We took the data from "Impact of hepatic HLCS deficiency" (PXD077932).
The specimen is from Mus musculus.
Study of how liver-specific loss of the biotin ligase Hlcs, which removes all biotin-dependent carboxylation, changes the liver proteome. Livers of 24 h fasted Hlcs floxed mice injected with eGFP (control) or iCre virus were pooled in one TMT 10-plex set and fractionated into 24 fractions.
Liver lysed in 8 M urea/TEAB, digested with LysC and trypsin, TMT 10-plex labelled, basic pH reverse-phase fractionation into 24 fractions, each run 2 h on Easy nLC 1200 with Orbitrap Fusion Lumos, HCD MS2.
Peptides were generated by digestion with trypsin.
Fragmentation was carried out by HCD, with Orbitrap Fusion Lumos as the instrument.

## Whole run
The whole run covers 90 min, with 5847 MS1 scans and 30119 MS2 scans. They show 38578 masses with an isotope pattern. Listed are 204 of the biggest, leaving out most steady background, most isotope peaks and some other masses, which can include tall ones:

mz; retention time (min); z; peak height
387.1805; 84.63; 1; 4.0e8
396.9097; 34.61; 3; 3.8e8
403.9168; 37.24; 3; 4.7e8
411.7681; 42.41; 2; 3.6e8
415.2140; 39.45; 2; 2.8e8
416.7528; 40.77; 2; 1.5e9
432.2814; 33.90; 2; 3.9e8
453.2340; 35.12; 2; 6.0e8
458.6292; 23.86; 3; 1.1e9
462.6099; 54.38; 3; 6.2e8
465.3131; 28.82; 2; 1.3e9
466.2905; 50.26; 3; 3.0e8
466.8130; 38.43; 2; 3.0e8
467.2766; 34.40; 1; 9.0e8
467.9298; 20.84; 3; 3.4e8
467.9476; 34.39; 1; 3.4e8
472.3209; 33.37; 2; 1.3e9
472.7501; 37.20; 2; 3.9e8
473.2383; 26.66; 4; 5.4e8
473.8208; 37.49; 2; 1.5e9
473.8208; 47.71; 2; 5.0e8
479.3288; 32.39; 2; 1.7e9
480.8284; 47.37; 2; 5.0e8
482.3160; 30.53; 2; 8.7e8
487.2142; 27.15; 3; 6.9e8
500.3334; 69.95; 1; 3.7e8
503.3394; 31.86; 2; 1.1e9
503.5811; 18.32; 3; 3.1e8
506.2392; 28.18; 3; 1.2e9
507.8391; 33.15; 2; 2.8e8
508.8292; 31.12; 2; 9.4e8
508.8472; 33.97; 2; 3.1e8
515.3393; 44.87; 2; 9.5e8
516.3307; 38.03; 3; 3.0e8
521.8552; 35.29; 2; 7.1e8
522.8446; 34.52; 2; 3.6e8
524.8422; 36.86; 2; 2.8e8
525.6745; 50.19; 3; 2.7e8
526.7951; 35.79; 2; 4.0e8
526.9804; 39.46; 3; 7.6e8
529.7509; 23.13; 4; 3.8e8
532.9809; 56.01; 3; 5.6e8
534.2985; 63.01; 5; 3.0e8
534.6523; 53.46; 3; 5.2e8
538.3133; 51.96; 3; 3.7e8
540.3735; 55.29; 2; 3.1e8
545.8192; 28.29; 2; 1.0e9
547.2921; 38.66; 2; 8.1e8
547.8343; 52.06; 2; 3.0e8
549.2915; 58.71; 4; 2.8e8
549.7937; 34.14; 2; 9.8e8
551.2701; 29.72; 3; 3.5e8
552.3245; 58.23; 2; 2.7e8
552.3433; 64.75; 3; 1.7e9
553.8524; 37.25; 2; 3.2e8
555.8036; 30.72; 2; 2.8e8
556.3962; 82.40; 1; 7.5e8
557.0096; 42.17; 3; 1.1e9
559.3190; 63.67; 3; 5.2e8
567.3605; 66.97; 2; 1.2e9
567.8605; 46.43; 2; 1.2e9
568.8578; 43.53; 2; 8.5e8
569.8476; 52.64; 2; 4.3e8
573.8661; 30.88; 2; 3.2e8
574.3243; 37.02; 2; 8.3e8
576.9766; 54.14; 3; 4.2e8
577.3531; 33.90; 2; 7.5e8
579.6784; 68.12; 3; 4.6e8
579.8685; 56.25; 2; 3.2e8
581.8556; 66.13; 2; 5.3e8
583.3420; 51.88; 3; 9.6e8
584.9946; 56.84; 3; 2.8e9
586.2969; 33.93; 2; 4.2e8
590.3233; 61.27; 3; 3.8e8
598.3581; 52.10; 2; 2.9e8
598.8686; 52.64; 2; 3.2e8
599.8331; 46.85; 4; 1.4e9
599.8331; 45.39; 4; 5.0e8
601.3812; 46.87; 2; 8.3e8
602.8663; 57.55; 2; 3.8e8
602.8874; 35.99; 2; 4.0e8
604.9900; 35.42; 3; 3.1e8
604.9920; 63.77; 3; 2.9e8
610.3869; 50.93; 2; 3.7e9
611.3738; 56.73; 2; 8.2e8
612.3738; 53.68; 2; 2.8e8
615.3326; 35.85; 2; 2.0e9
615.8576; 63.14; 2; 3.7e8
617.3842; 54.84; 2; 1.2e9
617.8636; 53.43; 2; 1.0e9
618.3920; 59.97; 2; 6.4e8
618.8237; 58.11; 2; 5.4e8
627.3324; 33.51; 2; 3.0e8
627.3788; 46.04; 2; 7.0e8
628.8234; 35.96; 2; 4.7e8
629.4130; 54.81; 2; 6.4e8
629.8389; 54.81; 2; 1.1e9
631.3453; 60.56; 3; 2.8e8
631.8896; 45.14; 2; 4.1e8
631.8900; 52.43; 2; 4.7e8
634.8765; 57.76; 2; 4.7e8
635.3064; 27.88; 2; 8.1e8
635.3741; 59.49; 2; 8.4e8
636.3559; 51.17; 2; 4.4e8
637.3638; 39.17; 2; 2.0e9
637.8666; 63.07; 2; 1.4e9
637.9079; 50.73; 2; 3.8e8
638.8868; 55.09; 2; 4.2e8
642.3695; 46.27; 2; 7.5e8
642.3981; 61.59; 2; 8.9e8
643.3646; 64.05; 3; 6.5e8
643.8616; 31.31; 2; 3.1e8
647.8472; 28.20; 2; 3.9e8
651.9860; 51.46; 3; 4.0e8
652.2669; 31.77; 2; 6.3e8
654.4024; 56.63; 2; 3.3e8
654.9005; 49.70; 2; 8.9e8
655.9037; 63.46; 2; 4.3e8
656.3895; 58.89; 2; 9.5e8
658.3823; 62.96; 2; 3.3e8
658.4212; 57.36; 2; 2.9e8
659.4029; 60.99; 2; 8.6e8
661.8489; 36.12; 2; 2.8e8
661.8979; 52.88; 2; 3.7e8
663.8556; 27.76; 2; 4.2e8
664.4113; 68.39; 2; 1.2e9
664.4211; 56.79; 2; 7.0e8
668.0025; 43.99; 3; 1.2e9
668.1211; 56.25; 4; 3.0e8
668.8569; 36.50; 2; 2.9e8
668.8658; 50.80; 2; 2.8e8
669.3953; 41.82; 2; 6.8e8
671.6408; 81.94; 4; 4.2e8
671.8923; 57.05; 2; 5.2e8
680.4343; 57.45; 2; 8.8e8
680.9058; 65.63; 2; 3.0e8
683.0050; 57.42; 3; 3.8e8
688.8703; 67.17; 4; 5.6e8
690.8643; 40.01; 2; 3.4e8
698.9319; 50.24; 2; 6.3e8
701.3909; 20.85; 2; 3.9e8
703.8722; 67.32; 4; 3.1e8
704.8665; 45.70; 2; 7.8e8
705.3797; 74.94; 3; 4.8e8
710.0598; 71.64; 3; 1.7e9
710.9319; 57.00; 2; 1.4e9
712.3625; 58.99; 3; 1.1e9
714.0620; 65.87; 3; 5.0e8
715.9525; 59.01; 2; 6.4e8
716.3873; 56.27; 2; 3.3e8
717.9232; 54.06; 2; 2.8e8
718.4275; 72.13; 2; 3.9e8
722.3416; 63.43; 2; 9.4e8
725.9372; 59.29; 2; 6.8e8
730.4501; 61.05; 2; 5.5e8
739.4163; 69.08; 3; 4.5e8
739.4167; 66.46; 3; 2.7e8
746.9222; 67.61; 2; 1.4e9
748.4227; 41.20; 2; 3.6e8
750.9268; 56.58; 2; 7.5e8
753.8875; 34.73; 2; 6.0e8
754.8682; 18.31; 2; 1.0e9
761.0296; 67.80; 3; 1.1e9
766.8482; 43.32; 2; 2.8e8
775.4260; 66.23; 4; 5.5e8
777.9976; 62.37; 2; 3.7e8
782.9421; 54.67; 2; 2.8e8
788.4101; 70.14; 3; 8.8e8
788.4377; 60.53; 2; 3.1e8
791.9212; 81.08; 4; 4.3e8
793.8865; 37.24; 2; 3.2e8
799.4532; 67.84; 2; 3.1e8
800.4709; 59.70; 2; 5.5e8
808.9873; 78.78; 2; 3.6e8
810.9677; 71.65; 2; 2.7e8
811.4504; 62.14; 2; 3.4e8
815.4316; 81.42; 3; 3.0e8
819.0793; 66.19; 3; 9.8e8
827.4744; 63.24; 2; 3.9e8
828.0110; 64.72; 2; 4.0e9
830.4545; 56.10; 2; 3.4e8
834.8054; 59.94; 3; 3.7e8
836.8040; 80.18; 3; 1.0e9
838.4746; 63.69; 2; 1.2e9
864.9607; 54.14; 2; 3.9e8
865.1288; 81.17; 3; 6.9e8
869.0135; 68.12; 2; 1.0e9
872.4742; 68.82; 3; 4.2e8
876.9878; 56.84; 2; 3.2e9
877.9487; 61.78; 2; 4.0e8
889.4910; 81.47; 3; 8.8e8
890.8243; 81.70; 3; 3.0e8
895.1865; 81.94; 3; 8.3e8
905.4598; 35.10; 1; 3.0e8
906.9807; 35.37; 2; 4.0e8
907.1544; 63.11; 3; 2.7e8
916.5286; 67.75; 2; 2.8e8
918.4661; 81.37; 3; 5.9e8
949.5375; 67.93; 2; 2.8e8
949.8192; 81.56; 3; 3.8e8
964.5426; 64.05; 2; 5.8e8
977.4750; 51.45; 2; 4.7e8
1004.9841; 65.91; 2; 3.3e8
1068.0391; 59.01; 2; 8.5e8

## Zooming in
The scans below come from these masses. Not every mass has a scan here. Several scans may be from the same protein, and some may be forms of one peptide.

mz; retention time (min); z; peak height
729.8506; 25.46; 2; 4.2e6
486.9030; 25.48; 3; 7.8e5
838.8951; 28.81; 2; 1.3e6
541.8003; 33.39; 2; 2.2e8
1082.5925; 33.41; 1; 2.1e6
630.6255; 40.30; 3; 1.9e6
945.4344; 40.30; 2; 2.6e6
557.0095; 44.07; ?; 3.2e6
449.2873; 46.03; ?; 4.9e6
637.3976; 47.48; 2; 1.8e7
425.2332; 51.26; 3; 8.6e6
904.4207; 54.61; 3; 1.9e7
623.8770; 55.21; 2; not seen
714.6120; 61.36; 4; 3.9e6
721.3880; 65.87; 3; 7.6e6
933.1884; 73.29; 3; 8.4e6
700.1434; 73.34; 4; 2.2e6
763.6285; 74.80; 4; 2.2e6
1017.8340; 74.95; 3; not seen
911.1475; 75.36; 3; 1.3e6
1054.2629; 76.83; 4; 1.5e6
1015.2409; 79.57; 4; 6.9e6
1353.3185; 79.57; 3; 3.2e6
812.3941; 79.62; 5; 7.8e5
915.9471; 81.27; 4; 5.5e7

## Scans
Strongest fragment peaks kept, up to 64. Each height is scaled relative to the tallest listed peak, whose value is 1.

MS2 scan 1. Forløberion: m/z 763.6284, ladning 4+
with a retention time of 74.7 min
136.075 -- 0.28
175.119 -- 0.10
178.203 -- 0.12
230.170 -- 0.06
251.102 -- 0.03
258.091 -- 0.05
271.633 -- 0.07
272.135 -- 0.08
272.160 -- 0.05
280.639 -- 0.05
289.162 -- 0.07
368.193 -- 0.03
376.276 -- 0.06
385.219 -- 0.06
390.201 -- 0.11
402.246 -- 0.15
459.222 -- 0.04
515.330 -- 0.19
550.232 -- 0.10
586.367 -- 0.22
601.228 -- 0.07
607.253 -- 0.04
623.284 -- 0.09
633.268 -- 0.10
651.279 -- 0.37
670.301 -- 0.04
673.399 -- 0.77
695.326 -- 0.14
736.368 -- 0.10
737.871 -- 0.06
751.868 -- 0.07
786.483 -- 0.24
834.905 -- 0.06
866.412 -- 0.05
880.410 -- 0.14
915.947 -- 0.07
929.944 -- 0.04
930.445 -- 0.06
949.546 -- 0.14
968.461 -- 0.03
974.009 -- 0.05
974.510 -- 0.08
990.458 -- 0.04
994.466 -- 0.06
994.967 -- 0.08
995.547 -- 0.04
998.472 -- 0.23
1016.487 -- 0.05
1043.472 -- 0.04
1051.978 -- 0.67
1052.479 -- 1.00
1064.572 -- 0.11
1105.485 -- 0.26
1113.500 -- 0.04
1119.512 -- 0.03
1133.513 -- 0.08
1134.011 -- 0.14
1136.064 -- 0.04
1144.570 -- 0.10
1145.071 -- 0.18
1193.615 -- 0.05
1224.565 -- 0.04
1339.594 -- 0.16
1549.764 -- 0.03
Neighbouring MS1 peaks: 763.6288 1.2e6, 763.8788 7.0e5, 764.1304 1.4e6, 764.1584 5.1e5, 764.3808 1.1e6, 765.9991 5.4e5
Best match: [+229.1629]-C[+57.0215]C[+57.0215]TLPEDQRLPC[+57.0215]VEDYLSAILNR (99%)
Protein: Albumin (Alb, P07724)
Peak labels: 136.075 immonium Y, 175.119 y1, 230.170 cleaved tag, 258.091 internal PC[+57.0215], 272.135 y2-NH3, 272.160 internal LSA, 289.162 y2, 385.219 y3-NH3, 390.201 b1, 402.246 y3, 515.330 y4, 550.232 b2, 586.367 y5, 601.228 internal PC[+57.0215]VED, 623.284 a3, 633.268 b3-H2O, 651.279 b3, 673.399 y6, 695.326 b9^2+, 751.868 b10^2+, 786.483 y7, 880.410 b12^2+, 929.944 b13^2+, 930.445 b13^2+ M+1, 949.546 y8, 974.009 y16^2+, 974.510 y16^2+ M+1, 990.458 b6, 994.466 b14^2+, 994.967 b14^2+ M+1, 1043.472 b15-NH3^2+, 1051.978 b15^2+, 1052.479 b15^2+ M+1, 1064.572 y9, 1105.485 b7, 1133.513 b16^2+, 1134.011 b16^2+ M+1, 1136.064 y19-NH3^2+, 1144.570 y19^2+, 1145.071 y19^2+ M+1, 1193.615 y10, 1224.565 b18-H2O^2+, 1549.764 y13

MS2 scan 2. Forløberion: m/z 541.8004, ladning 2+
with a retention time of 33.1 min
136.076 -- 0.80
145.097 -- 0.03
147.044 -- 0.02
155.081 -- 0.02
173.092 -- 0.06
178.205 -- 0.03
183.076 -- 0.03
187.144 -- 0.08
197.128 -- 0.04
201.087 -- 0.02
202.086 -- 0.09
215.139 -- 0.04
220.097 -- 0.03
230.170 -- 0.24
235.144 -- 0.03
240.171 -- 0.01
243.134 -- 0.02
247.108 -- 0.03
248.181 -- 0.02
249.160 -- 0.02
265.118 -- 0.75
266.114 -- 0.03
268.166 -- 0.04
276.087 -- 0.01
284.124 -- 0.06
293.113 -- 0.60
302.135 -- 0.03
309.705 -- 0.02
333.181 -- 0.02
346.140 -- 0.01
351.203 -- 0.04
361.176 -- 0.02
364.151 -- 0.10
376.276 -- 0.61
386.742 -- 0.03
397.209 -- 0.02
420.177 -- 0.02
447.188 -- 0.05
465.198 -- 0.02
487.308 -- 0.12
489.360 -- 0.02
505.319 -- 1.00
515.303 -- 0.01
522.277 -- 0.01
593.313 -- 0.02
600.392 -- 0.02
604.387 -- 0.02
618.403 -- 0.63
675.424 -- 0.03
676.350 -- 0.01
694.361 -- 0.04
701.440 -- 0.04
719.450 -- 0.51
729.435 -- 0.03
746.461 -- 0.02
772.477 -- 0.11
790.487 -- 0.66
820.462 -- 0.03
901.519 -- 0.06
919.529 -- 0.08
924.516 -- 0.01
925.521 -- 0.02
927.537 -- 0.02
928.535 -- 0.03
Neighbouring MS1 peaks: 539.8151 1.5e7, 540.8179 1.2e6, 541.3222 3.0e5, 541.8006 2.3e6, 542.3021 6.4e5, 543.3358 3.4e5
Best match: YEATLEK[+229.1629] (99%)
Protein: Albumin (Alb, P07724)
Peak labels: 136.076 immonium Y, 145.097 internal AT-CO, 155.081 internal AT-H2O, 173.092 internal AT, 183.076 internal EA-H2O, 187.144 internal TL-CO, 197.128 internal TL-H2O, 201.087 internal EA, 215.139 internal TL, 230.170 cleaved tag, 243.134 internal LE, 265.118 a2, 284.124 internal EAT-H2O, 293.113 b2, 302.135 internal EAT, 346.140 b3-H2O, 364.151 b3, 376.276 y1, 386.742 y5-H2O^2+, 447.188 b4-H2O, 465.198 b4, 487.308 y2-H2O, 505.319 y2, 600.392 y3-H2O, 618.403 y3, 701.440 y4-H2O, 719.450 y4, 772.477 y5-H2O, 790.487 y5, 901.519 y6-H2O, 919.529 y6

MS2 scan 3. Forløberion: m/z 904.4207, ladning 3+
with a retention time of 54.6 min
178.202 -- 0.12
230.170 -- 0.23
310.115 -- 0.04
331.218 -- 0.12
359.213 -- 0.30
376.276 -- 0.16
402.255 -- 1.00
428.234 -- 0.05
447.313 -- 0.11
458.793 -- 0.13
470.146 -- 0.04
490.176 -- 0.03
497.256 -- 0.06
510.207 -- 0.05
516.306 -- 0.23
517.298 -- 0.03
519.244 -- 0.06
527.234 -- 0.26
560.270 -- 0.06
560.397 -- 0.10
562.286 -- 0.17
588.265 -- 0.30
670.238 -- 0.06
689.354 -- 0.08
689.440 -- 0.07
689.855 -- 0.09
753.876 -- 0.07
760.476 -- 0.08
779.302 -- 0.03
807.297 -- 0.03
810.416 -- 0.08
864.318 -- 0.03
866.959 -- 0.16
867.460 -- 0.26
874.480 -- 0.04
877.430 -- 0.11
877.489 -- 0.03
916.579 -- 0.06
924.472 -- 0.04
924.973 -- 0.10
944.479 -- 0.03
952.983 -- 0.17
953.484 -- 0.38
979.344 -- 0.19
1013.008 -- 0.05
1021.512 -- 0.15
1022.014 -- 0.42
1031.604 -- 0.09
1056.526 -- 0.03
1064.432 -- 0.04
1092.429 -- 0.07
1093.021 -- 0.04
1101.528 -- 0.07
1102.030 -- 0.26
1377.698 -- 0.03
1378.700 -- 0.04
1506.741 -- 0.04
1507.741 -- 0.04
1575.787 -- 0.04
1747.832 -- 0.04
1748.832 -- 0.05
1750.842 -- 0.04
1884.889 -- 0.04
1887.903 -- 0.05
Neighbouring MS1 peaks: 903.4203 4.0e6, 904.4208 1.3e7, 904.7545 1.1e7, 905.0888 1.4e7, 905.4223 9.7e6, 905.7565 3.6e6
Best match: [+229.1629]-EC[+47.9847]C[+57.0215]HGDLLEC[+57.0215]ADDRAELAK[+229.1629] (90%)
Protein: Albumin (Alb, P07724)
Peak labels: 230.170 cleaved tag, 310.115 internal HGD, 331.218 a1, 359.213 b1, 376.276 y1, 447.313 y2, 458.793 y6^2+, 470.146 internal C[+57.0215]HGD, 490.176 b6^2+, 510.207 b2, 516.306 y7^2+, 560.397 y3, 670.238 b3, 689.354 y10^2+, 689.440 y4, 689.855 y10^2+ M+1, 753.876 y11^2+, 760.476 y5, 779.302 a4, 807.297 b4, 810.416 y12^2+, 864.318 b5, 866.959 y13^2+, 867.460 y13^2+ M+1, 916.579 y6, 924.472 y14^2+, 952.983 y15^2+, 953.484 y15^2+ M+1, 979.344 b6, 1013.008 y16-NH3^2+, 1021.512 y16^2+, 1031.604 y7, 1064.432 a7, 1092.429 b7, 1093.021 y17-NH3^2+, 1101.528 y17^2+, 1377.698 y10, 1378.700 y10 M+1, 1506.741 y11, 1507.741 y11 M+1

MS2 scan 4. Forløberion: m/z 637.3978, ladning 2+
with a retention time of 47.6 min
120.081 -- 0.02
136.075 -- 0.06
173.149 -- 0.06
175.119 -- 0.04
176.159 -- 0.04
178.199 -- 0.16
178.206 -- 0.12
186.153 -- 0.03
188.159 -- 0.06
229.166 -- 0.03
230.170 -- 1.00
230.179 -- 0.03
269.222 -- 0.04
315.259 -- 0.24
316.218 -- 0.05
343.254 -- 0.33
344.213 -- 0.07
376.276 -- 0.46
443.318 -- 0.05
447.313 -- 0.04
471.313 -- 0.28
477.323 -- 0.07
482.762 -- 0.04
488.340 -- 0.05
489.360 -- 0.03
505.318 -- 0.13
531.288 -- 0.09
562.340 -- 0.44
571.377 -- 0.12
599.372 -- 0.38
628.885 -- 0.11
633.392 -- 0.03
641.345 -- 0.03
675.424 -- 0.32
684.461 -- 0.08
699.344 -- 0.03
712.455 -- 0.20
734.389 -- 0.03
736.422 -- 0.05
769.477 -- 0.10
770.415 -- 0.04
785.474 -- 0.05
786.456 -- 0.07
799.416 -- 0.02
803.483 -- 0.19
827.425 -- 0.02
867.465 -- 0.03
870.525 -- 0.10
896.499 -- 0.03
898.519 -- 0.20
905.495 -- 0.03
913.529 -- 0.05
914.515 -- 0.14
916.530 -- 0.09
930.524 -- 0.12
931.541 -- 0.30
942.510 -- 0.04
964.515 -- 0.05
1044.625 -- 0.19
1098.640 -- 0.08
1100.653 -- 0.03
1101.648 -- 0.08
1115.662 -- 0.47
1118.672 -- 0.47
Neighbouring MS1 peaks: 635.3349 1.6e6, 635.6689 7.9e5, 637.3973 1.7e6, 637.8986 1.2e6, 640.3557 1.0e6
Best match: [+229.1629]-LQQLGEK[+229.1629] (99%)
Protein: Tether containing UBX domain for GLUT4 (Aspscr1, Q8VBT9)
Peak labels: 230.170 cleaved tag, 315.259 a1, 343.254 b1, 376.276 y1, 443.318 a2, 471.313 b2, 505.318 y2, 562.340 y3, 571.377 a3, 599.372 b3, 628.885 precursor-NH3^2+, 675.424 y4, 684.461 a4, 712.455 b4, 769.477 b5, 785.474 y5-H2O, 786.456 y5-NH3, 803.483 y5, 870.525 a6, 898.519 b6, 913.529 y6-H2O, 914.515 y6-NH3, 931.541 y6

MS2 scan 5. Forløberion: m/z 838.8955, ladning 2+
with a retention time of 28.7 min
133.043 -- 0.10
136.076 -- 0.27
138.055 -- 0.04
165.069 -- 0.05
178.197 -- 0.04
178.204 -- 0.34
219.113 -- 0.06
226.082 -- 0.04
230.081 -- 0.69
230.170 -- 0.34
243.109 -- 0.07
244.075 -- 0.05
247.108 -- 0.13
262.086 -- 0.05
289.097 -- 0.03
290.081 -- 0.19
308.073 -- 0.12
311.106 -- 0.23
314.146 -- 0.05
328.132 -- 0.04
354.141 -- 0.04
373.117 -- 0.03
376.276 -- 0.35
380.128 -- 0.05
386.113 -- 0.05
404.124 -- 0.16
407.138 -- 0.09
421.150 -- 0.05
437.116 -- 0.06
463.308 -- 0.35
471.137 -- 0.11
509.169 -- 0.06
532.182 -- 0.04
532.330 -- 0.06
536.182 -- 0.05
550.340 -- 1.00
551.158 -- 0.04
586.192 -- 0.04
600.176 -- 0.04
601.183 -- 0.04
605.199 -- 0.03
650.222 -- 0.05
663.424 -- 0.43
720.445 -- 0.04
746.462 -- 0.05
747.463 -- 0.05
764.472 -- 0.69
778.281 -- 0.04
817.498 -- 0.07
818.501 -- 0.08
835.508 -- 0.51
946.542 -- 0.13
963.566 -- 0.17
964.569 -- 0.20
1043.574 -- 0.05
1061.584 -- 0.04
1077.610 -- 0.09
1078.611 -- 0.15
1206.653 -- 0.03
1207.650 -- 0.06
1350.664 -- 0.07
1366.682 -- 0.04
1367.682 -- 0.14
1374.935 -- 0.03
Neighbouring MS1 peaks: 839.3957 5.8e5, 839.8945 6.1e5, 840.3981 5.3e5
Best match: YM[+15.9949]C[+57.0215]ENQATISSK[+229.1629] (99%)
Protein: Albumin (Alb, P07724)
Peak labels: 133.043 immonium C(cam), 136.076 immonium Y, 230.170 cleaved tag, 243.109 internal NQ, 247.108 b2-CH4SO, 262.086 internal C[+57.0215]E-CO, 290.081 internal C[+57.0215]E, 308.073 internal M[+15.9949]C[+57.0215], 311.106 b2, 314.146 internal NQA, 376.276 y1, 386.113 internal C[+57.0215]EN-H2O, 404.124 internal C[+57.0215]EN, 407.138 b3-CH4SO, 437.116 internal M[+15.9949]C[+57.0215]E, 463.308 y2, 471.137 b3, 532.182 internal C[+57.0215]ENQ, 532.330 y3-H2O, 536.182 b4-CH4SO, 550.340 y3, 551.158 internal M[+15.9949]C[+57.0215]EN, 600.176 b4, 650.222 b5-CH4SO, 663.424 y4, 746.462 y5-H2O, 764.472 y5, 778.281 b6-CH4SO, 817.498 y6-H2O, 835.508 y6, 946.542 y7-NH3, 963.566 y7, 964.569 y7 M+1, 1077.610 y8, 1206.653 y9, 1366.682 y10

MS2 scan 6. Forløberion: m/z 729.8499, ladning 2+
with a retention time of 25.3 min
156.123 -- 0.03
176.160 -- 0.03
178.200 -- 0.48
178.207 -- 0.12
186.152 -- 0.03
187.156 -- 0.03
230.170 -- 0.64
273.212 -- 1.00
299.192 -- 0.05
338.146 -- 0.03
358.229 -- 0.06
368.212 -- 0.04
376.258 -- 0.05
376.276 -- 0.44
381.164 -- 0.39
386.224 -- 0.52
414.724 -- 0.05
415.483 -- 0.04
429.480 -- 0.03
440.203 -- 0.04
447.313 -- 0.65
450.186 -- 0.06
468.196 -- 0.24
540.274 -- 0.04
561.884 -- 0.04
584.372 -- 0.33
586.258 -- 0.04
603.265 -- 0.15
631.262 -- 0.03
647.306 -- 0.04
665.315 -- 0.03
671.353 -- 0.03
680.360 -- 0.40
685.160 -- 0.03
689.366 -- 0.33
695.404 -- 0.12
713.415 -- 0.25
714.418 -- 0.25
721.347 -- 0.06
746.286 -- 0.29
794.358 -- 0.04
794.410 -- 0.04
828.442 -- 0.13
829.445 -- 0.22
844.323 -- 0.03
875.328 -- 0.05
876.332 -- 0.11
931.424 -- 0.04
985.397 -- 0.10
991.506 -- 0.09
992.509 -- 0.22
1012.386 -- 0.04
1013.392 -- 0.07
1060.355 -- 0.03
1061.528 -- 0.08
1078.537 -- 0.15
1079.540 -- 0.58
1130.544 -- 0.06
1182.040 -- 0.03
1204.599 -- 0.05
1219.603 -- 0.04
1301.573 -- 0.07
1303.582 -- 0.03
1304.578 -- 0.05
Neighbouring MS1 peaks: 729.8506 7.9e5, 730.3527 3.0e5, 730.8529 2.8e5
Best match: [+229.1629]-C[+47.9847]SYDEHAK[+229.1629] (90%)
Protein: Albumin (Alb, P07724)
Peak labels: 230.170 cleaved tag, 338.146 internal EHA, 376.276 y1, 381.164 b1, 414.724 y5^2+, 440.203 a2, 447.313 y2, 450.186 b2-H2O, 468.196 b2, 584.372 y3, 603.265 a3, 631.262 b3, 695.404 y4-H2O, 713.415 y4, 746.286 b4, 828.442 y5, 875.328 b5, 991.506 y6, 1012.386 b6, 1078.537 y7

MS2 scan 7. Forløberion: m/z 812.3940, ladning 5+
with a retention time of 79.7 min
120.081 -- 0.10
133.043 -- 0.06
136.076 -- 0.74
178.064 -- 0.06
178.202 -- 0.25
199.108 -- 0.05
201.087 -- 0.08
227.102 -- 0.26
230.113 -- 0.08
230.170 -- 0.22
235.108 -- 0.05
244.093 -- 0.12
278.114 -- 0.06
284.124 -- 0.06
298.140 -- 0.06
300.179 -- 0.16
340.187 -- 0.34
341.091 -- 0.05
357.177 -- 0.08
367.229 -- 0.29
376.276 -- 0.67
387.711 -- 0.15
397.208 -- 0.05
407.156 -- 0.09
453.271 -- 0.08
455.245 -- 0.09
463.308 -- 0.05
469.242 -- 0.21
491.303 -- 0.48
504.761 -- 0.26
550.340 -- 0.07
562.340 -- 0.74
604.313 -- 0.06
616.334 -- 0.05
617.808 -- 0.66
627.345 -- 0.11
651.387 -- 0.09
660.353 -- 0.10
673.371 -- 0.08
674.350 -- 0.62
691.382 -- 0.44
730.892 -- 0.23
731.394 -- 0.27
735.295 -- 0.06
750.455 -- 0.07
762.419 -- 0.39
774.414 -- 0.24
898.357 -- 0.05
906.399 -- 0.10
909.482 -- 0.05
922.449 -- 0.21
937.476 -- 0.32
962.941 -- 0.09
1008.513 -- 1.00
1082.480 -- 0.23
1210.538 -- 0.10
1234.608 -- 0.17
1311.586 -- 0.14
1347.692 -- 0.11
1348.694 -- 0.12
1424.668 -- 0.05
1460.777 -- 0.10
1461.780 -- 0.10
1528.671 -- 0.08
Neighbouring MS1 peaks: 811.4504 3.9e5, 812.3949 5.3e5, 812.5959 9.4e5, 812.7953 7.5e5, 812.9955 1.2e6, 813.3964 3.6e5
Best match: [+229.1629]-HPYFYAPELLYYAEQYNEILTQC[+57.0215]C[+57.0215]AEADK[+229.1629] (99%)
Protein: Albumin (Alb, P07724)
Peak labels: 120.081 immonium F, 133.043 immonium C(cam), 136.076 immonium Y, 199.108 internal PE-CO, 201.087 internal AE, 227.102 internal PE, 230.113 internal TQ, 230.170 cleaved tag, 235.108 internal YA, 244.093 internal NE, 278.114 internal YN, 298.140 internal APE, 340.187 internal PEL, 357.177 internal NEI, 367.229 b1, 376.276 y1, 387.711 b4^2+, 407.156 internal YNE, 453.271 internal PELL, 469.242 b5^2+, 491.303 y2, 504.761 b6^2+, 562.340 y3, 616.334 internal PELLY, 617.808 b8^2+, 627.345 b3, 673.371 y4-H2O, 674.350 b9^2+, 691.382 y4, 730.892 b10^2+, 731.394 b10^2+ M+1, 762.419 y5, 774.414 b4, 909.482 a5, 922.449 y6, 937.476 b5, 1008.513 b6, 1082.480 y7, 1210.538 y8, 1234.608 b8, 1311.586 y9, 1347.692 b9, 1348.694 b9 M+1, 1424.668 y10, 1460.777 b10, 1461.780 b10 M+1

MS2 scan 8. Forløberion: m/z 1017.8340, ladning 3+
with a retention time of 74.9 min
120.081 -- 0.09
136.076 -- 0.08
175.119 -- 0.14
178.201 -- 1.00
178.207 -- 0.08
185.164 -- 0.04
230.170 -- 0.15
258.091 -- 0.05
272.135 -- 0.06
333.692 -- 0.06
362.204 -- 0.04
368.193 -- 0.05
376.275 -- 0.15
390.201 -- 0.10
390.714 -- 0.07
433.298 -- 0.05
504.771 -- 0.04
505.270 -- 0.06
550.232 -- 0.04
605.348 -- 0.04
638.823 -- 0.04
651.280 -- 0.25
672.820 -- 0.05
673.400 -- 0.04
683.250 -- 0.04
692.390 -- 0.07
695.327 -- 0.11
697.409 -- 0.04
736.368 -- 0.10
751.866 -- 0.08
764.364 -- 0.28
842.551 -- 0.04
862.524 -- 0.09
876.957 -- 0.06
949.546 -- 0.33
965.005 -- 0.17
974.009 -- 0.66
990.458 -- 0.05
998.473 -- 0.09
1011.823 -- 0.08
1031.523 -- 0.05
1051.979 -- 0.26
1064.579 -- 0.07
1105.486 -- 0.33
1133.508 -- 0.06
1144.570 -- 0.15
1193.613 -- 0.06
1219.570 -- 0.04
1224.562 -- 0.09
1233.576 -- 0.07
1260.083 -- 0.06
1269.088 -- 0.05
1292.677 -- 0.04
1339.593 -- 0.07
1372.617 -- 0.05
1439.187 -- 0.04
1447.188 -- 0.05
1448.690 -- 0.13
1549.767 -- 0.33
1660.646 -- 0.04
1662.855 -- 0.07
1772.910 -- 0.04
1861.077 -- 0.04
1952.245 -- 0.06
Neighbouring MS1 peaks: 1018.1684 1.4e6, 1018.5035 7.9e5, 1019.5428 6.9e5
Same neutral mass as scan 1, in a different charge state and at about the same time. The peaks in common include that scan's y1, y6, y8, y9, y10, y13, y16^2+ and y19^2+.
Best match: [+229.1629]-C[+57.0215]C[+57.0215]TLPEDQRLPC[+57.0215]VEDYLSAILNR (99%)
Protein: Albumin (Alb, P07724)
Peak labels: 136.076 immonium Y, 175.119 y1, 230.170 cleaved tag, 258.091 internal PC[+57.0215], 272.135 y2-NH3, 362.204 a1, 390.201 b1, 550.232 b2, 651.280 b3, 673.400 y6, 695.327 b9^2+, 736.368 a4, 751.866 b10^2+, 764.364 b4, 949.546 y8, 965.005 y16-H2O^2+, 974.009 y16^2+, 990.458 b6, 1011.823 precursor-H2O^3+, 1031.523 y17^2+, 1051.979 b15^2+, 1064.579 y9, 1105.486 b7, 1133.508 b16^2+, 1144.570 y19^2+, 1193.613 y10, 1224.562 b18-H2O^2+, 1233.576 b18^2+, 1260.083 b19-H2O^2+, 1269.088 b19^2+, 1292.677 y11, 1372.617 b9-NH3, 1439.187 b22^2+, 1549.767 y13, 1662.855 y14

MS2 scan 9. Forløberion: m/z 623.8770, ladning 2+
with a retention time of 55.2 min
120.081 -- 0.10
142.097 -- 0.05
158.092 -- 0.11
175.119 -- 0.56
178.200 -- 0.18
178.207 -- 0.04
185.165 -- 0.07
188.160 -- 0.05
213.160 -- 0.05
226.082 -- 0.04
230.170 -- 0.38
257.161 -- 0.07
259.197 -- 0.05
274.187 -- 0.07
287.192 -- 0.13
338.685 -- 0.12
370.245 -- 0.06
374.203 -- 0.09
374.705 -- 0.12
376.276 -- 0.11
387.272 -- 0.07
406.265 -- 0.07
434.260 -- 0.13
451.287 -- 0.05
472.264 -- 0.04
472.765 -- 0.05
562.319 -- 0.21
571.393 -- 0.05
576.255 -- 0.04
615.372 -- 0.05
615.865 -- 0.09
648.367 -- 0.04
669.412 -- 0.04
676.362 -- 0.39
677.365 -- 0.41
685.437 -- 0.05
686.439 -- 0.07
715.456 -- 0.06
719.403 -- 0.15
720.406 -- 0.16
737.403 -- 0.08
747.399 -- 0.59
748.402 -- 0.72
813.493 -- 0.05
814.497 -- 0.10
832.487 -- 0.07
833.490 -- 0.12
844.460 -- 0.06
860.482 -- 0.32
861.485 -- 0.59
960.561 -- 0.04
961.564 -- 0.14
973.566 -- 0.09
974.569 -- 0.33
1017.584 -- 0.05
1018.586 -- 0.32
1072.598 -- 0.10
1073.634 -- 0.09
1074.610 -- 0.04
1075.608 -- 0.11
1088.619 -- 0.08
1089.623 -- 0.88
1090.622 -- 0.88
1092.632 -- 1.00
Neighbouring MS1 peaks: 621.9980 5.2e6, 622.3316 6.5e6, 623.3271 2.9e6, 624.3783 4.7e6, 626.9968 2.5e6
Best match: [+229.1629]-GFQNAILVR (99%)
Protein: Albumin (Alb, P07724)
Peak labels: 120.081 immonium F, 158.092 y1-NH3, 175.119 y1, 230.170 cleaved tag, 257.161 y2-NH3, 259.197 a1, 274.187 y2, 287.192 b1, 370.245 y3-NH3, 387.272 y3, 406.265 a2, 434.260 b2, 562.319 b3, 571.393 y5, 648.367 a4, 676.362 b4, 685.437 y6, 719.403 a5, 747.399 b5, 813.493 y7, 832.487 a6, 860.482 b6, 960.561 y8, 973.566 b7

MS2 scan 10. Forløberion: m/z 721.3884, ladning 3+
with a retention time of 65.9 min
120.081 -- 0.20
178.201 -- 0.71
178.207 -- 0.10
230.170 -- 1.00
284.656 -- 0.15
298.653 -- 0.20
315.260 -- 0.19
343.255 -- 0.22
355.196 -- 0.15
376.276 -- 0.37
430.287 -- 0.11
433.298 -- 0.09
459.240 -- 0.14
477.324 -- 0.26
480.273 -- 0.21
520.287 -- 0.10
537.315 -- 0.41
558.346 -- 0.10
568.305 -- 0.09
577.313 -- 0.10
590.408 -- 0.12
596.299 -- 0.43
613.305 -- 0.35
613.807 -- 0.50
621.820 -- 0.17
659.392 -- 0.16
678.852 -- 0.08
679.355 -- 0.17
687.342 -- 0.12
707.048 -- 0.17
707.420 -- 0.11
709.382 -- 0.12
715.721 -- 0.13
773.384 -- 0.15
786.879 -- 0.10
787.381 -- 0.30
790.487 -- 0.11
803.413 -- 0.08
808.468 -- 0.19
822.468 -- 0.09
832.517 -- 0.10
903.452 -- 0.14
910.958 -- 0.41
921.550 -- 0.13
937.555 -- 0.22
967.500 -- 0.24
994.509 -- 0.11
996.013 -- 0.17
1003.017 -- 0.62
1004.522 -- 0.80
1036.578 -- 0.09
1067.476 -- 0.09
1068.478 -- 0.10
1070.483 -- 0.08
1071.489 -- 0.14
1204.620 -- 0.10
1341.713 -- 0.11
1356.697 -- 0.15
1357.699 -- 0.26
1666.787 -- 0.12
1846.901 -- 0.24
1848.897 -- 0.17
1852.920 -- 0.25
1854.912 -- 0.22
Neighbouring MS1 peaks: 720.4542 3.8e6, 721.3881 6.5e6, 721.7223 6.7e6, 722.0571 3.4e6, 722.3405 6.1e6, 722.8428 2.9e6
Best match: [+229.1629]-LSQTFPNADFAEITK[+229.1629] + a sodium ion in place of a proton (+21.982 Da) (site open) (90%)
Protein: Albumin (Alb, P07724)
Peak labels: 120.081 immonium F, 230.170 cleaved tag, 315.260 a1, 343.255 b1, 376.276 y1, 430.287 b2, 477.324 y2, 558.346 b3, 590.408 y3, 659.392 b4, 678.852 y10^2+, 790.487 y5, 937.555 y6, 1356.697 y10

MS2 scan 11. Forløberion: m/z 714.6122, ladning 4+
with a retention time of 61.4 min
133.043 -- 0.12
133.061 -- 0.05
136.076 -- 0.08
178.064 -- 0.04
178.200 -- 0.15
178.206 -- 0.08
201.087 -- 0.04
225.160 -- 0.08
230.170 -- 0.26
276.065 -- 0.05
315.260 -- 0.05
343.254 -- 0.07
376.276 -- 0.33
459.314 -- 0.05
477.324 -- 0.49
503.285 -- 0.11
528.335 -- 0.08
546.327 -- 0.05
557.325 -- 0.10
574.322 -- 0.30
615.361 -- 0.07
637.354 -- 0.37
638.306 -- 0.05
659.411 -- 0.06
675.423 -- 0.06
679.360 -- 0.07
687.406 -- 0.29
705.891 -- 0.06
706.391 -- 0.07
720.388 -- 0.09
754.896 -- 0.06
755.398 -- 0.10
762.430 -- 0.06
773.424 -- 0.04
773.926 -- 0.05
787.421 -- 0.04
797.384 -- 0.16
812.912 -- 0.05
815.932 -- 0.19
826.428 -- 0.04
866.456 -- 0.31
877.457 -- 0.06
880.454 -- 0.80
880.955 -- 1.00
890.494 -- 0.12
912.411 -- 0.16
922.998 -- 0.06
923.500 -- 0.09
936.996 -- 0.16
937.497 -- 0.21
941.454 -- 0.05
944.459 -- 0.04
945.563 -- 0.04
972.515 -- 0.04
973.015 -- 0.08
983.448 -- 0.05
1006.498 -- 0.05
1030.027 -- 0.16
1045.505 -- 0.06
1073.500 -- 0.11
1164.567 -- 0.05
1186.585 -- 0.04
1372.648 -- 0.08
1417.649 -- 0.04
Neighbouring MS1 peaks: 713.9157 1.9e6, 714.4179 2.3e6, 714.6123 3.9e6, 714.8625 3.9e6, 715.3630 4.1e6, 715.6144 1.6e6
Best match: [+229.1629]-LC[+57.0215]AIPNLRENYGELADC[+57.0215]C[+57.0215]TK[+229.1629] (99%)
Protein: Albumin (Alb, P07724)
Peak labels: 133.043 immonium C(cam), 136.076 immonium Y, 230.170 cleaved tag, 276.065 internal DC[+57.0215], 315.260 a1, 343.254 b1, 376.276 y1, 459.314 y2-H2O, 477.324 y2, 503.285 b2, 546.327 a3, 574.322 b3, 637.354 y3, 659.411 a4, 687.406 b4, 705.891 b10^2+, 706.391 b10^2+ M+1, 787.421 b11^2+, 797.384 y4, 815.932 b12^2+, 880.454 b13^2+, 880.955 b13^2+ M+1, 912.411 y5, 936.996 b14^2+, 937.497 b14^2+ M+1, 972.515 b15^2+, 973.015 b15^2+ M+1, 983.448 y6, 1030.027 b16^2+

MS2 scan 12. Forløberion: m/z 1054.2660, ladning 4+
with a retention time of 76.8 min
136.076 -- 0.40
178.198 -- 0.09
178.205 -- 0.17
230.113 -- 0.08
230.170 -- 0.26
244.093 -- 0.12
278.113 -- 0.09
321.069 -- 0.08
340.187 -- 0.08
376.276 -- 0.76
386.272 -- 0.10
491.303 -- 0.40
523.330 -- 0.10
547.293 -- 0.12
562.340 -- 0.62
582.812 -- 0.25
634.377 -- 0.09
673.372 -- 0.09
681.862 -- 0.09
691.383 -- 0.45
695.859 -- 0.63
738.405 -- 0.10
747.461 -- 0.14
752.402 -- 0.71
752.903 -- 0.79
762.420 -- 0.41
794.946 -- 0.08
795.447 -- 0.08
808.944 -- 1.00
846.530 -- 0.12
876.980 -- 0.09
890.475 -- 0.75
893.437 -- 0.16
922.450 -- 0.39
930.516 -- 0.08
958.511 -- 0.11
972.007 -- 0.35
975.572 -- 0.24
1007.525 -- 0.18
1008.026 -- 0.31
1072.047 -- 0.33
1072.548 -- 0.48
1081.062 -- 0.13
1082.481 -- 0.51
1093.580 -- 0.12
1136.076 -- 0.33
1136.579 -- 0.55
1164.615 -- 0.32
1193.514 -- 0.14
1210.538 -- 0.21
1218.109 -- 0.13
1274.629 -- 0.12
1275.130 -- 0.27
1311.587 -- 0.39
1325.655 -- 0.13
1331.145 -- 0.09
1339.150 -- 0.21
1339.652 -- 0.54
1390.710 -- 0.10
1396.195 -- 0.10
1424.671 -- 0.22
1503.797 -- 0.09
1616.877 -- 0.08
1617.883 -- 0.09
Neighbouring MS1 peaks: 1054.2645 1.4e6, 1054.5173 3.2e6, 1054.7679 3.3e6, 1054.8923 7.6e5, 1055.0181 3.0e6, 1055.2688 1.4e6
Relative to scan 7, the neutral mass is about 156.10 Da heavier. The peaks in common include that scan's y3, y4, y5, y6, y7, y8, y9 and y10. Moved by the same mass, divided by the ion's charge: scan 7's b1 to 523.330 (b2 here), b4 to 930.516 (b5 here), b5 to 1093.580 (b6 here), b5^2+ to 547.293 (b6^2+ here), b6 to 1164.615 (b7 here).
Best match: [+229.1629]-RHPYFYAPELLYYAEQYNEILTQC[+57.0215]C[+57.0215]AEADK[+229.1629] (99%)
Protein: Albumin (Alb, P07724)
Peak labels: 136.076 immonium Y, 230.113 internal TQ, 230.170 cleaved tag, 244.093 internal NE, 278.113 internal YN, 321.069 internal C[+57.0215]C[+57.0215], 340.187 internal PEL, 376.276 y1, 386.272 b1, 491.303 y2, 523.330 b2, 547.293 b6^2+, 562.340 y3, 582.812 b7^2+, 673.372 y4-H2O, 691.383 y4, 695.859 b9^2+, 752.402 b10^2+, 752.903 b10^2+ M+1, 762.420 y5, 808.944 b11^2+, 890.475 b12^2+, 922.450 y6, 930.516 b5, 972.007 b13^2+, 1007.525 b14^2+, 1008.026 b14^2+ M+1, 1072.047 b15^2+, 1072.548 b15^2+ M+1, 1082.481 y7, 1093.580 b6, 1136.076 b16^2+, 1136.579 b16^2+ M+1, 1164.615 b7, 1193.514 y8-NH3, 1210.538 y8, 1274.629 b18^2+, 1275.130 b18^2+ M+1, 1311.587 y9, 1339.150 b19^2+, 1339.652 b19^2+ M+1, 1390.710 b9, 1424.671 y10, 1503.797 b10, 1616.877 b11, 1617.883 b11 M+1

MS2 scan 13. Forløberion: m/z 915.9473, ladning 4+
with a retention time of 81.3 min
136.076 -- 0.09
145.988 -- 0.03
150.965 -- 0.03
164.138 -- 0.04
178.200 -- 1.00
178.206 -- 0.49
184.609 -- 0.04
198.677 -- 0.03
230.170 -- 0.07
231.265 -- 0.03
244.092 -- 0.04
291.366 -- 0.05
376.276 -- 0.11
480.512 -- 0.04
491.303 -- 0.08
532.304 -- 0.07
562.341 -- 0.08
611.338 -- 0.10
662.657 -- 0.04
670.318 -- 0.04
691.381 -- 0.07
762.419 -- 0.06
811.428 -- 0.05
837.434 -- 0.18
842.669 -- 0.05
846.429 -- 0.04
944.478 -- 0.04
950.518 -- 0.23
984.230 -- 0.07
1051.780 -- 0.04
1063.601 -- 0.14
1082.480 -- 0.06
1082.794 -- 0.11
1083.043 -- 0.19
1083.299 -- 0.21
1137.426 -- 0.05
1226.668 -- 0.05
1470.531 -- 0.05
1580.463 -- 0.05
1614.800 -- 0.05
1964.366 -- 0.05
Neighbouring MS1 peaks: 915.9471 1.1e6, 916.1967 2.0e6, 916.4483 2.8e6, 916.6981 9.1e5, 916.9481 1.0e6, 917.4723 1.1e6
Compared with scan 7, this peptide measures about 397.17 Da lighter. Shared peaks include scan 7's y1, y2, y3, y4, y5 and y7. Shifted by that mass: scan 7's b6 to 611.338 (b3 here), b8 to 837.434 (b5 here), b9 to 950.518 (b6 here), b10 to 1063.601 (b7 here).
Best match: [+229.1629]-FYAPELLYYAEQYNEILTQC[+57.0215]C[+57.0215]AEADK[+229.1629] (90%)
Protein: Albumin (Alb, P07724)
Peak labels: 136.076 immonium Y, 230.170 cleaved tag, 376.276 y1, 491.303 y2, 562.341 y3, 611.338 b3, 691.381 y4, 762.419 y5, 837.434 b5, 950.518 b6, 1063.601 b7, 1082.480 y7, 1226.668 b8

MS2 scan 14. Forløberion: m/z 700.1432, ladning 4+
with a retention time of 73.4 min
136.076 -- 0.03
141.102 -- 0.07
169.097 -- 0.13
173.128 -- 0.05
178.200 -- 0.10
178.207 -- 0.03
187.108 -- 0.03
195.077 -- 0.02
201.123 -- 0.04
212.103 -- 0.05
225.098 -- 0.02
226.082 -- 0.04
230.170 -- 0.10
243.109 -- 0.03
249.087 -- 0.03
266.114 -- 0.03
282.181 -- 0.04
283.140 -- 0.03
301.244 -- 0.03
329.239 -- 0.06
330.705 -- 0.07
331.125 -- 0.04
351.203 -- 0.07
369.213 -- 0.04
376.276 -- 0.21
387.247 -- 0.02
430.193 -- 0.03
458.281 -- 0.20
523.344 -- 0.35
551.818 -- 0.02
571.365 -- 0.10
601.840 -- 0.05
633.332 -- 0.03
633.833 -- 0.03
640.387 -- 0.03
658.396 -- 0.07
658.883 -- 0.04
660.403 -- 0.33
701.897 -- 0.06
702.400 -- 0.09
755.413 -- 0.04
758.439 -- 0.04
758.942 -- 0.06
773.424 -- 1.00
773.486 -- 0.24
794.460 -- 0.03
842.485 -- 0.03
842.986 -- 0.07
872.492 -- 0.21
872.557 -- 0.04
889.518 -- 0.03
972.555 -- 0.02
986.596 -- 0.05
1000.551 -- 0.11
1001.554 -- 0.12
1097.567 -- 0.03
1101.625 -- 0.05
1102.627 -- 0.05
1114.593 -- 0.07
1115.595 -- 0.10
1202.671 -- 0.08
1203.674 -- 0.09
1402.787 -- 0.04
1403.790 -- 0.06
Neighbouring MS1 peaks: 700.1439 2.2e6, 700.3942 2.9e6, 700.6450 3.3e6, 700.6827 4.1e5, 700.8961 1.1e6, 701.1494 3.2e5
Best match: [+229.1629]-VELSDVQNPAISITDNVLHFK[+229.1629] (99%)
Protein: Very-long-chain (3R)-3-hydroxyacyl-CoA dehydratase 3 (Hacd3, Q8K2C9)
Peak labels: 141.102 internal PA-CO, 169.097 internal PA, 173.128 internal LS-CO, 201.123 internal LS, 212.103 internal NP, 230.170 cleaved tag, 243.109 internal QN, 282.181 internal PAI, 283.140 internal NPA, 301.244 a1, 329.239 b1, 330.705 y3^2+, 331.125 internal TDN, 369.213 internal PAIS, 376.276 y1, 387.247 y4^2+, 430.193 internal SDVQ, 458.281 b2, 523.344 y2, 571.365 b3, 601.840 y8^2+, 640.387 b4-H2O, 658.396 b4, 660.403 y3, 701.897 y10^2+, 702.400 y10^2+ M+1, 755.413 b5-H2O, 758.439 y11^2+, 758.942 y11^2+ M+1, 773.424 b5, 773.486 y4, 842.485 y13^2+, 872.492 b6, 872.557 y5, 972.555 a7, 986.596 y6, 1000.551 b7, 1001.554 b7 M+1, 1097.567 b8-NH3, 1101.625 y7, 1102.627 y7 M+1, 1114.593 b8, 1115.595 b8 M+1, 1202.671 y8, 1203.674 y8 M+1, 1402.787 y10, 1403.790 y10 M+1

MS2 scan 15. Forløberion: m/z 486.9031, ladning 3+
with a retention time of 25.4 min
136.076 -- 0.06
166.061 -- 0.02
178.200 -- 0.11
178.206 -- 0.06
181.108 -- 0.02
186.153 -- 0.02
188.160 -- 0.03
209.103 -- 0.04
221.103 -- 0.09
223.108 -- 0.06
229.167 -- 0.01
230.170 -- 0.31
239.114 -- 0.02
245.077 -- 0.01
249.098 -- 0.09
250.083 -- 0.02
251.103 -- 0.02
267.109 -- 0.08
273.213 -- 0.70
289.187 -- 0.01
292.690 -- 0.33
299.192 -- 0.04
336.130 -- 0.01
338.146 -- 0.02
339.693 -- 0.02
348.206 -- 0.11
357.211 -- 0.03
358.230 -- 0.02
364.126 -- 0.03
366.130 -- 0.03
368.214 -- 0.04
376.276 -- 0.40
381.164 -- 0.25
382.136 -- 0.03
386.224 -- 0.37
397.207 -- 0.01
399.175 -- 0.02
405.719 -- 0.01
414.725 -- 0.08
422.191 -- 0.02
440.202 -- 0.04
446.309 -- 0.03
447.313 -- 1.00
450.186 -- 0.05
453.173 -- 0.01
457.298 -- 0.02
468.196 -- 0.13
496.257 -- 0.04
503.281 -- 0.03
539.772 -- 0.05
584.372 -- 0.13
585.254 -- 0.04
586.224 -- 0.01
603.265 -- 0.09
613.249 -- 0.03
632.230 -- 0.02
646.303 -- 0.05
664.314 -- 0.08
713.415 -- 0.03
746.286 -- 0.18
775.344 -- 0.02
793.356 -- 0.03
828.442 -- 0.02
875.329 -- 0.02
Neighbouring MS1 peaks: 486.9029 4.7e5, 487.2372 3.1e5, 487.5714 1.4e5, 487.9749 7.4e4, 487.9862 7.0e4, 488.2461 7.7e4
The same neutral mass as scan 6, in a different charge state and at about the same time. Recurring here: that scan's b4, b5, y1, y2, y3, y4, y5 and y5^2+.
Best match: [+229.1629]-C[+47.9847]SYDEHAK[+229.1629] (90%)
Protein: Albumin (Alb, P07724)
Peak labels: 136.076 immonium Y, 181.108 internal HA-CO, 209.103 internal HA, 223.108 internal SY-CO, 230.170 cleaved tag, 239.114 internal EH-CO, 245.077 internal DE, 249.098 internal EH-H2O, 251.103 internal SY, 267.109 internal EH, 292.690 y3^2+, 338.146 internal EHA, 348.206 y4-H2O^2+, 357.211 y4^2+, 364.126 internal DEH-H2O, 366.130 internal SYD, 376.276 y1, 381.164 b1, 382.136 internal DEH, 405.719 y5-H2O^2+, 414.725 y5^2+, 440.202 a2, 447.313 y2, 450.186 b2-H2O, 453.173 internal DEHA, 468.196 b2, 496.257 y6^2+, 539.772 y7^2+, 584.372 y3, 603.265 a3, 613.249 b3-H2O, 713.415 y4, 746.286 b4, 828.442 y5, 875.329 b5

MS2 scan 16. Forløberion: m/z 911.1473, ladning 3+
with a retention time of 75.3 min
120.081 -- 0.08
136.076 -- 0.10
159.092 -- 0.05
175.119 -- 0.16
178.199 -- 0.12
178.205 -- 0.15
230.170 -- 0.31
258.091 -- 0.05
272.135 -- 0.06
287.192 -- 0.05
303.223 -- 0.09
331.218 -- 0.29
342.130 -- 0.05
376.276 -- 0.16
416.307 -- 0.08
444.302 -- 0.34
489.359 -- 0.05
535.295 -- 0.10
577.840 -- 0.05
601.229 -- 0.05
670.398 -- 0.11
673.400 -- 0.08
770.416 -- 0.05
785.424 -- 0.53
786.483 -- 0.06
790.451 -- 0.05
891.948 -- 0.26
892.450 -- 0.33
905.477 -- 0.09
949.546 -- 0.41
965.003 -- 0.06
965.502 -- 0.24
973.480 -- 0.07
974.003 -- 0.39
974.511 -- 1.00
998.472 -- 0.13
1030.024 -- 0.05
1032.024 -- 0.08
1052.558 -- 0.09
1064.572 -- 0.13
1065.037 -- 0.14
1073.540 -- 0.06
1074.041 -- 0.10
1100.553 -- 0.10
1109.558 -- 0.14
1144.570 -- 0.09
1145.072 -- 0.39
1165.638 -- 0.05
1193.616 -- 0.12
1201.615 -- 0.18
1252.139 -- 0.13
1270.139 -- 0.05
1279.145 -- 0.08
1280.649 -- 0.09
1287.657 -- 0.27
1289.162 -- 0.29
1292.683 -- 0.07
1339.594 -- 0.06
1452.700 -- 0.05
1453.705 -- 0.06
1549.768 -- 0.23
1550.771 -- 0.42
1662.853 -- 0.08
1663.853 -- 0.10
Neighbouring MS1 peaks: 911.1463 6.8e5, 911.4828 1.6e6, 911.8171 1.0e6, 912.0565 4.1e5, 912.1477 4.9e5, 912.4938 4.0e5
Against scan 8, the neutral mass is about 320.06 Da lighter. Shared peaks include that scan's y8, y9, y10, y11, y13, y14, y16^2+ and y19^2+. Moved by the same mass, divided by the ion's charge: scan 8's b3 to 331.218 (b1 here), b4 to 444.302 (b2 here), b6 to 670.398 (b4 here), b7 to 785.424 (b5 here), b9^2+ to 535.295 (b7^2+ here).
Best match: [+229.1629]-TLPEDQRLPC[+57.0215]VEDYLSAILNR (99%)
Protein: Albumin (Alb, P07724)
Peak labels: 136.076 immonium Y, 175.119 y1, 230.170 cleaved tag, 258.091 internal PC[+57.0215], 272.135 y2-NH3, 303.223 a1, 331.218 b1, 342.130 internal PED, 416.307 a2, 444.302 b2, 535.295 b7^2+, 601.229 internal PC[+57.0215]VED, 670.398 b4, 673.400 y6, 785.424 b5, 786.483 y7, 891.948 b13^2+, 892.450 b13^2+ M+1, 905.477 precursor-NH3^3+, 949.546 y8, 965.003 y16-H2O^2+, 965.502 y16-NH3^2+, 973.480 b14^2+, 974.003 y16^2+, 1030.024 b15^2+, 1052.558 b7-NH3, 1064.572 y9, 1073.540 b16^2+, 1074.041 b16^2+ M+1, 1100.553 b17-NH3^2+, 1144.570 y19^2+, 1165.638 b8-NH3, 1193.616 y10, 1292.683 y11, 1549.768 y13, 1550.771 y13 M+1, 1662.853 y14, 1663.853 y14 M+1

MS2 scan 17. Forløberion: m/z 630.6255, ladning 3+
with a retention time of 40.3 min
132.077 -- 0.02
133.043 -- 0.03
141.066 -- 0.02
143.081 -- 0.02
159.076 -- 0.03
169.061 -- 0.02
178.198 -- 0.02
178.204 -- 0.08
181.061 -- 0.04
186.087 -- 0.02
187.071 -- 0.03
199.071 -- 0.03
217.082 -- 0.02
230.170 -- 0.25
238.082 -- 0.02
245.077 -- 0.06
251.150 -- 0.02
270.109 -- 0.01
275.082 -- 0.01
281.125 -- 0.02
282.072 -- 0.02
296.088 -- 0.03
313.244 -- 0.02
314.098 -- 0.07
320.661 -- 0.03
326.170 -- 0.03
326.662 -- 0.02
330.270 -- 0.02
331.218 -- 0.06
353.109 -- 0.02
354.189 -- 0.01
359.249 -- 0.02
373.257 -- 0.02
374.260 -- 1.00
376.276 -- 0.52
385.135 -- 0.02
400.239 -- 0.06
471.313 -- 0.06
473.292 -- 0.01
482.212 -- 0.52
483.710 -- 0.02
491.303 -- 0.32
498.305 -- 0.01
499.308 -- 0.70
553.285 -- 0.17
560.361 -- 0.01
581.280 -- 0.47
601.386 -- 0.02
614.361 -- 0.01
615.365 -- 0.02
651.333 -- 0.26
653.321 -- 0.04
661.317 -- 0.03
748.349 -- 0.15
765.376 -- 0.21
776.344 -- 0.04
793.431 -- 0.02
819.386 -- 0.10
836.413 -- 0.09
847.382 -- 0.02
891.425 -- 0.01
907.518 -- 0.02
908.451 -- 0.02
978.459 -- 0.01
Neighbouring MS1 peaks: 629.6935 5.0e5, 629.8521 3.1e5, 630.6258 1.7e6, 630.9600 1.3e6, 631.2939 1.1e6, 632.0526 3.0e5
Best match: [+229.1629]-TC[+47.9847]VADESAANC[+57.0215]DK[+229.1629] (90%)
Protein: Albumin (Alb, P07724)
Peak labels: 133.043 immonium C(cam), 141.066 internal SA-H2O, 143.081 internal AA, 159.076 internal SA, 186.087 internal AN, 187.071 internal AD, 199.071 internal ES-H2O, 217.082 internal ES, 230.170 cleaved tag, 245.077 internal DE, 275.082 internal NC[+57.0215], 326.170 y3^2+, 331.218 b1, 359.249 y1-NH3, 376.276 y1, 473.292 y2-H2O, 482.212 b2, 491.303 y2, 553.285 a3, 581.280 b3, 651.333 y3, 748.349 y4-NH3, 765.376 y4, 819.386 y5-NH3, 836.413 y5

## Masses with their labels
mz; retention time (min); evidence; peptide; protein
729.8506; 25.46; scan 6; [+229.1629]-C[+47.9847]SYDEHAK[+229.1629]; Alb
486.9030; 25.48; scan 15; [+229.1629]-C[+47.9847]SYDEHAK[+229.1629]; Alb
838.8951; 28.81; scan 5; YM[+15.9949]C[+57.0215]ENQATISSK[+229.1629]; Alb
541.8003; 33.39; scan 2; YEATLEK[+229.1629]; Alb
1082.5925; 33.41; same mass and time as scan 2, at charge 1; YEATLEK[+229.1629]; Alb
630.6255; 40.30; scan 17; [+229.1629]-TC[+47.9847]VADESAANC[+57.0215]DK[+229.1629]; Alb
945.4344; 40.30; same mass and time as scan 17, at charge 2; [+229.1629]-TC[+47.9847]VADESAANC[+57.0215]DK[+229.1629]; Alb
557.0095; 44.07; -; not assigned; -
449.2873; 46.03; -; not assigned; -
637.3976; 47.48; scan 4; [+229.1629]-LQQLGEK[+229.1629]; Aspscr1
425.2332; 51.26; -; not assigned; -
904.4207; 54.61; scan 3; [+229.1629]-EC[+47.9847]C[+57.0215]HGDLLEC[+57.0215]ADDRAELAK[+229.1629]; Alb
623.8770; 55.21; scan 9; [+229.1629]-GFQNAILVR; Alb
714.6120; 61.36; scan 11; [+229.1629]-LC[+57.0215]AIPNLRENYGELADC[+57.0215]C[+57.0215]TK[+229.1629]; Alb
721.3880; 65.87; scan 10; [+229.1629]-LSQTFPNADFAEITK[+229.1629] and a sodium ion in place of a proton (+21.982 Da), position not fixed by the fragments; Alb
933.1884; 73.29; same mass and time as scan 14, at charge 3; [+229.1629]-VELSDVQNPAISITDNVLHFK[+229.1629]; Hacd3
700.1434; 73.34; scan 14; [+229.1629]-VELSDVQNPAISITDNVLHFK[+229.1629]; Hacd3
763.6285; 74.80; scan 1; [+229.1629]-C[+57.0215]C[+57.0215]TLPEDQRLPC[+57.0215]VEDYLSAILNR; Alb
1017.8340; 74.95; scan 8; [+229.1629]-C[+57.0215]C[+57.0215]TLPEDQRLPC[+57.0215]VEDYLSAILNR; Alb
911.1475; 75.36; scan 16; [+229.1629]-TLPEDQRLPC[+57.0215]VEDYLSAILNR; Alb
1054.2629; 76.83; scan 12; [+229.1629]-RHPYFYAPELLYYAEQYNEILTQC[+57.0215]C[+57.0215]AEADK[+229.1629]; Alb
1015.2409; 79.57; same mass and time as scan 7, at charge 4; [+229.1629]-HPYFYAPELLYYAEQYNEILTQC[+57.0215]C[+57.0215]AEADK[+229.1629]; Alb
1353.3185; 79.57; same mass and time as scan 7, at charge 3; [+229.1629]-HPYFYAPELLYYAEQYNEILTQC[+57.0215]C[+57.0215]AEADK[+229.1629]; Alb
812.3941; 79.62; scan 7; [+229.1629]-HPYFYAPELLYYAEQYNEILTQC[+57.0215]C[+57.0215]AEADK[+229.1629]; Alb
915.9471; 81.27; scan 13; [+229.1629]-FYAPELLYYAEQYNEILTQC[+57.0215]C[+57.0215]AEADK[+229.1629]; Alb

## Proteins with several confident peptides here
- Scans 1, 2, 3, 5, 6, 7, 8, 9, 10, 11, 12, 13, 15, 16 and 17: 13 peptides of Albumin (Alb, P07724). These scans cover residues 58-65, 76-88, 98-117, 169-198, 243-257, 268-298, 377-383, 426-434 and 461-483 of its 608 residues.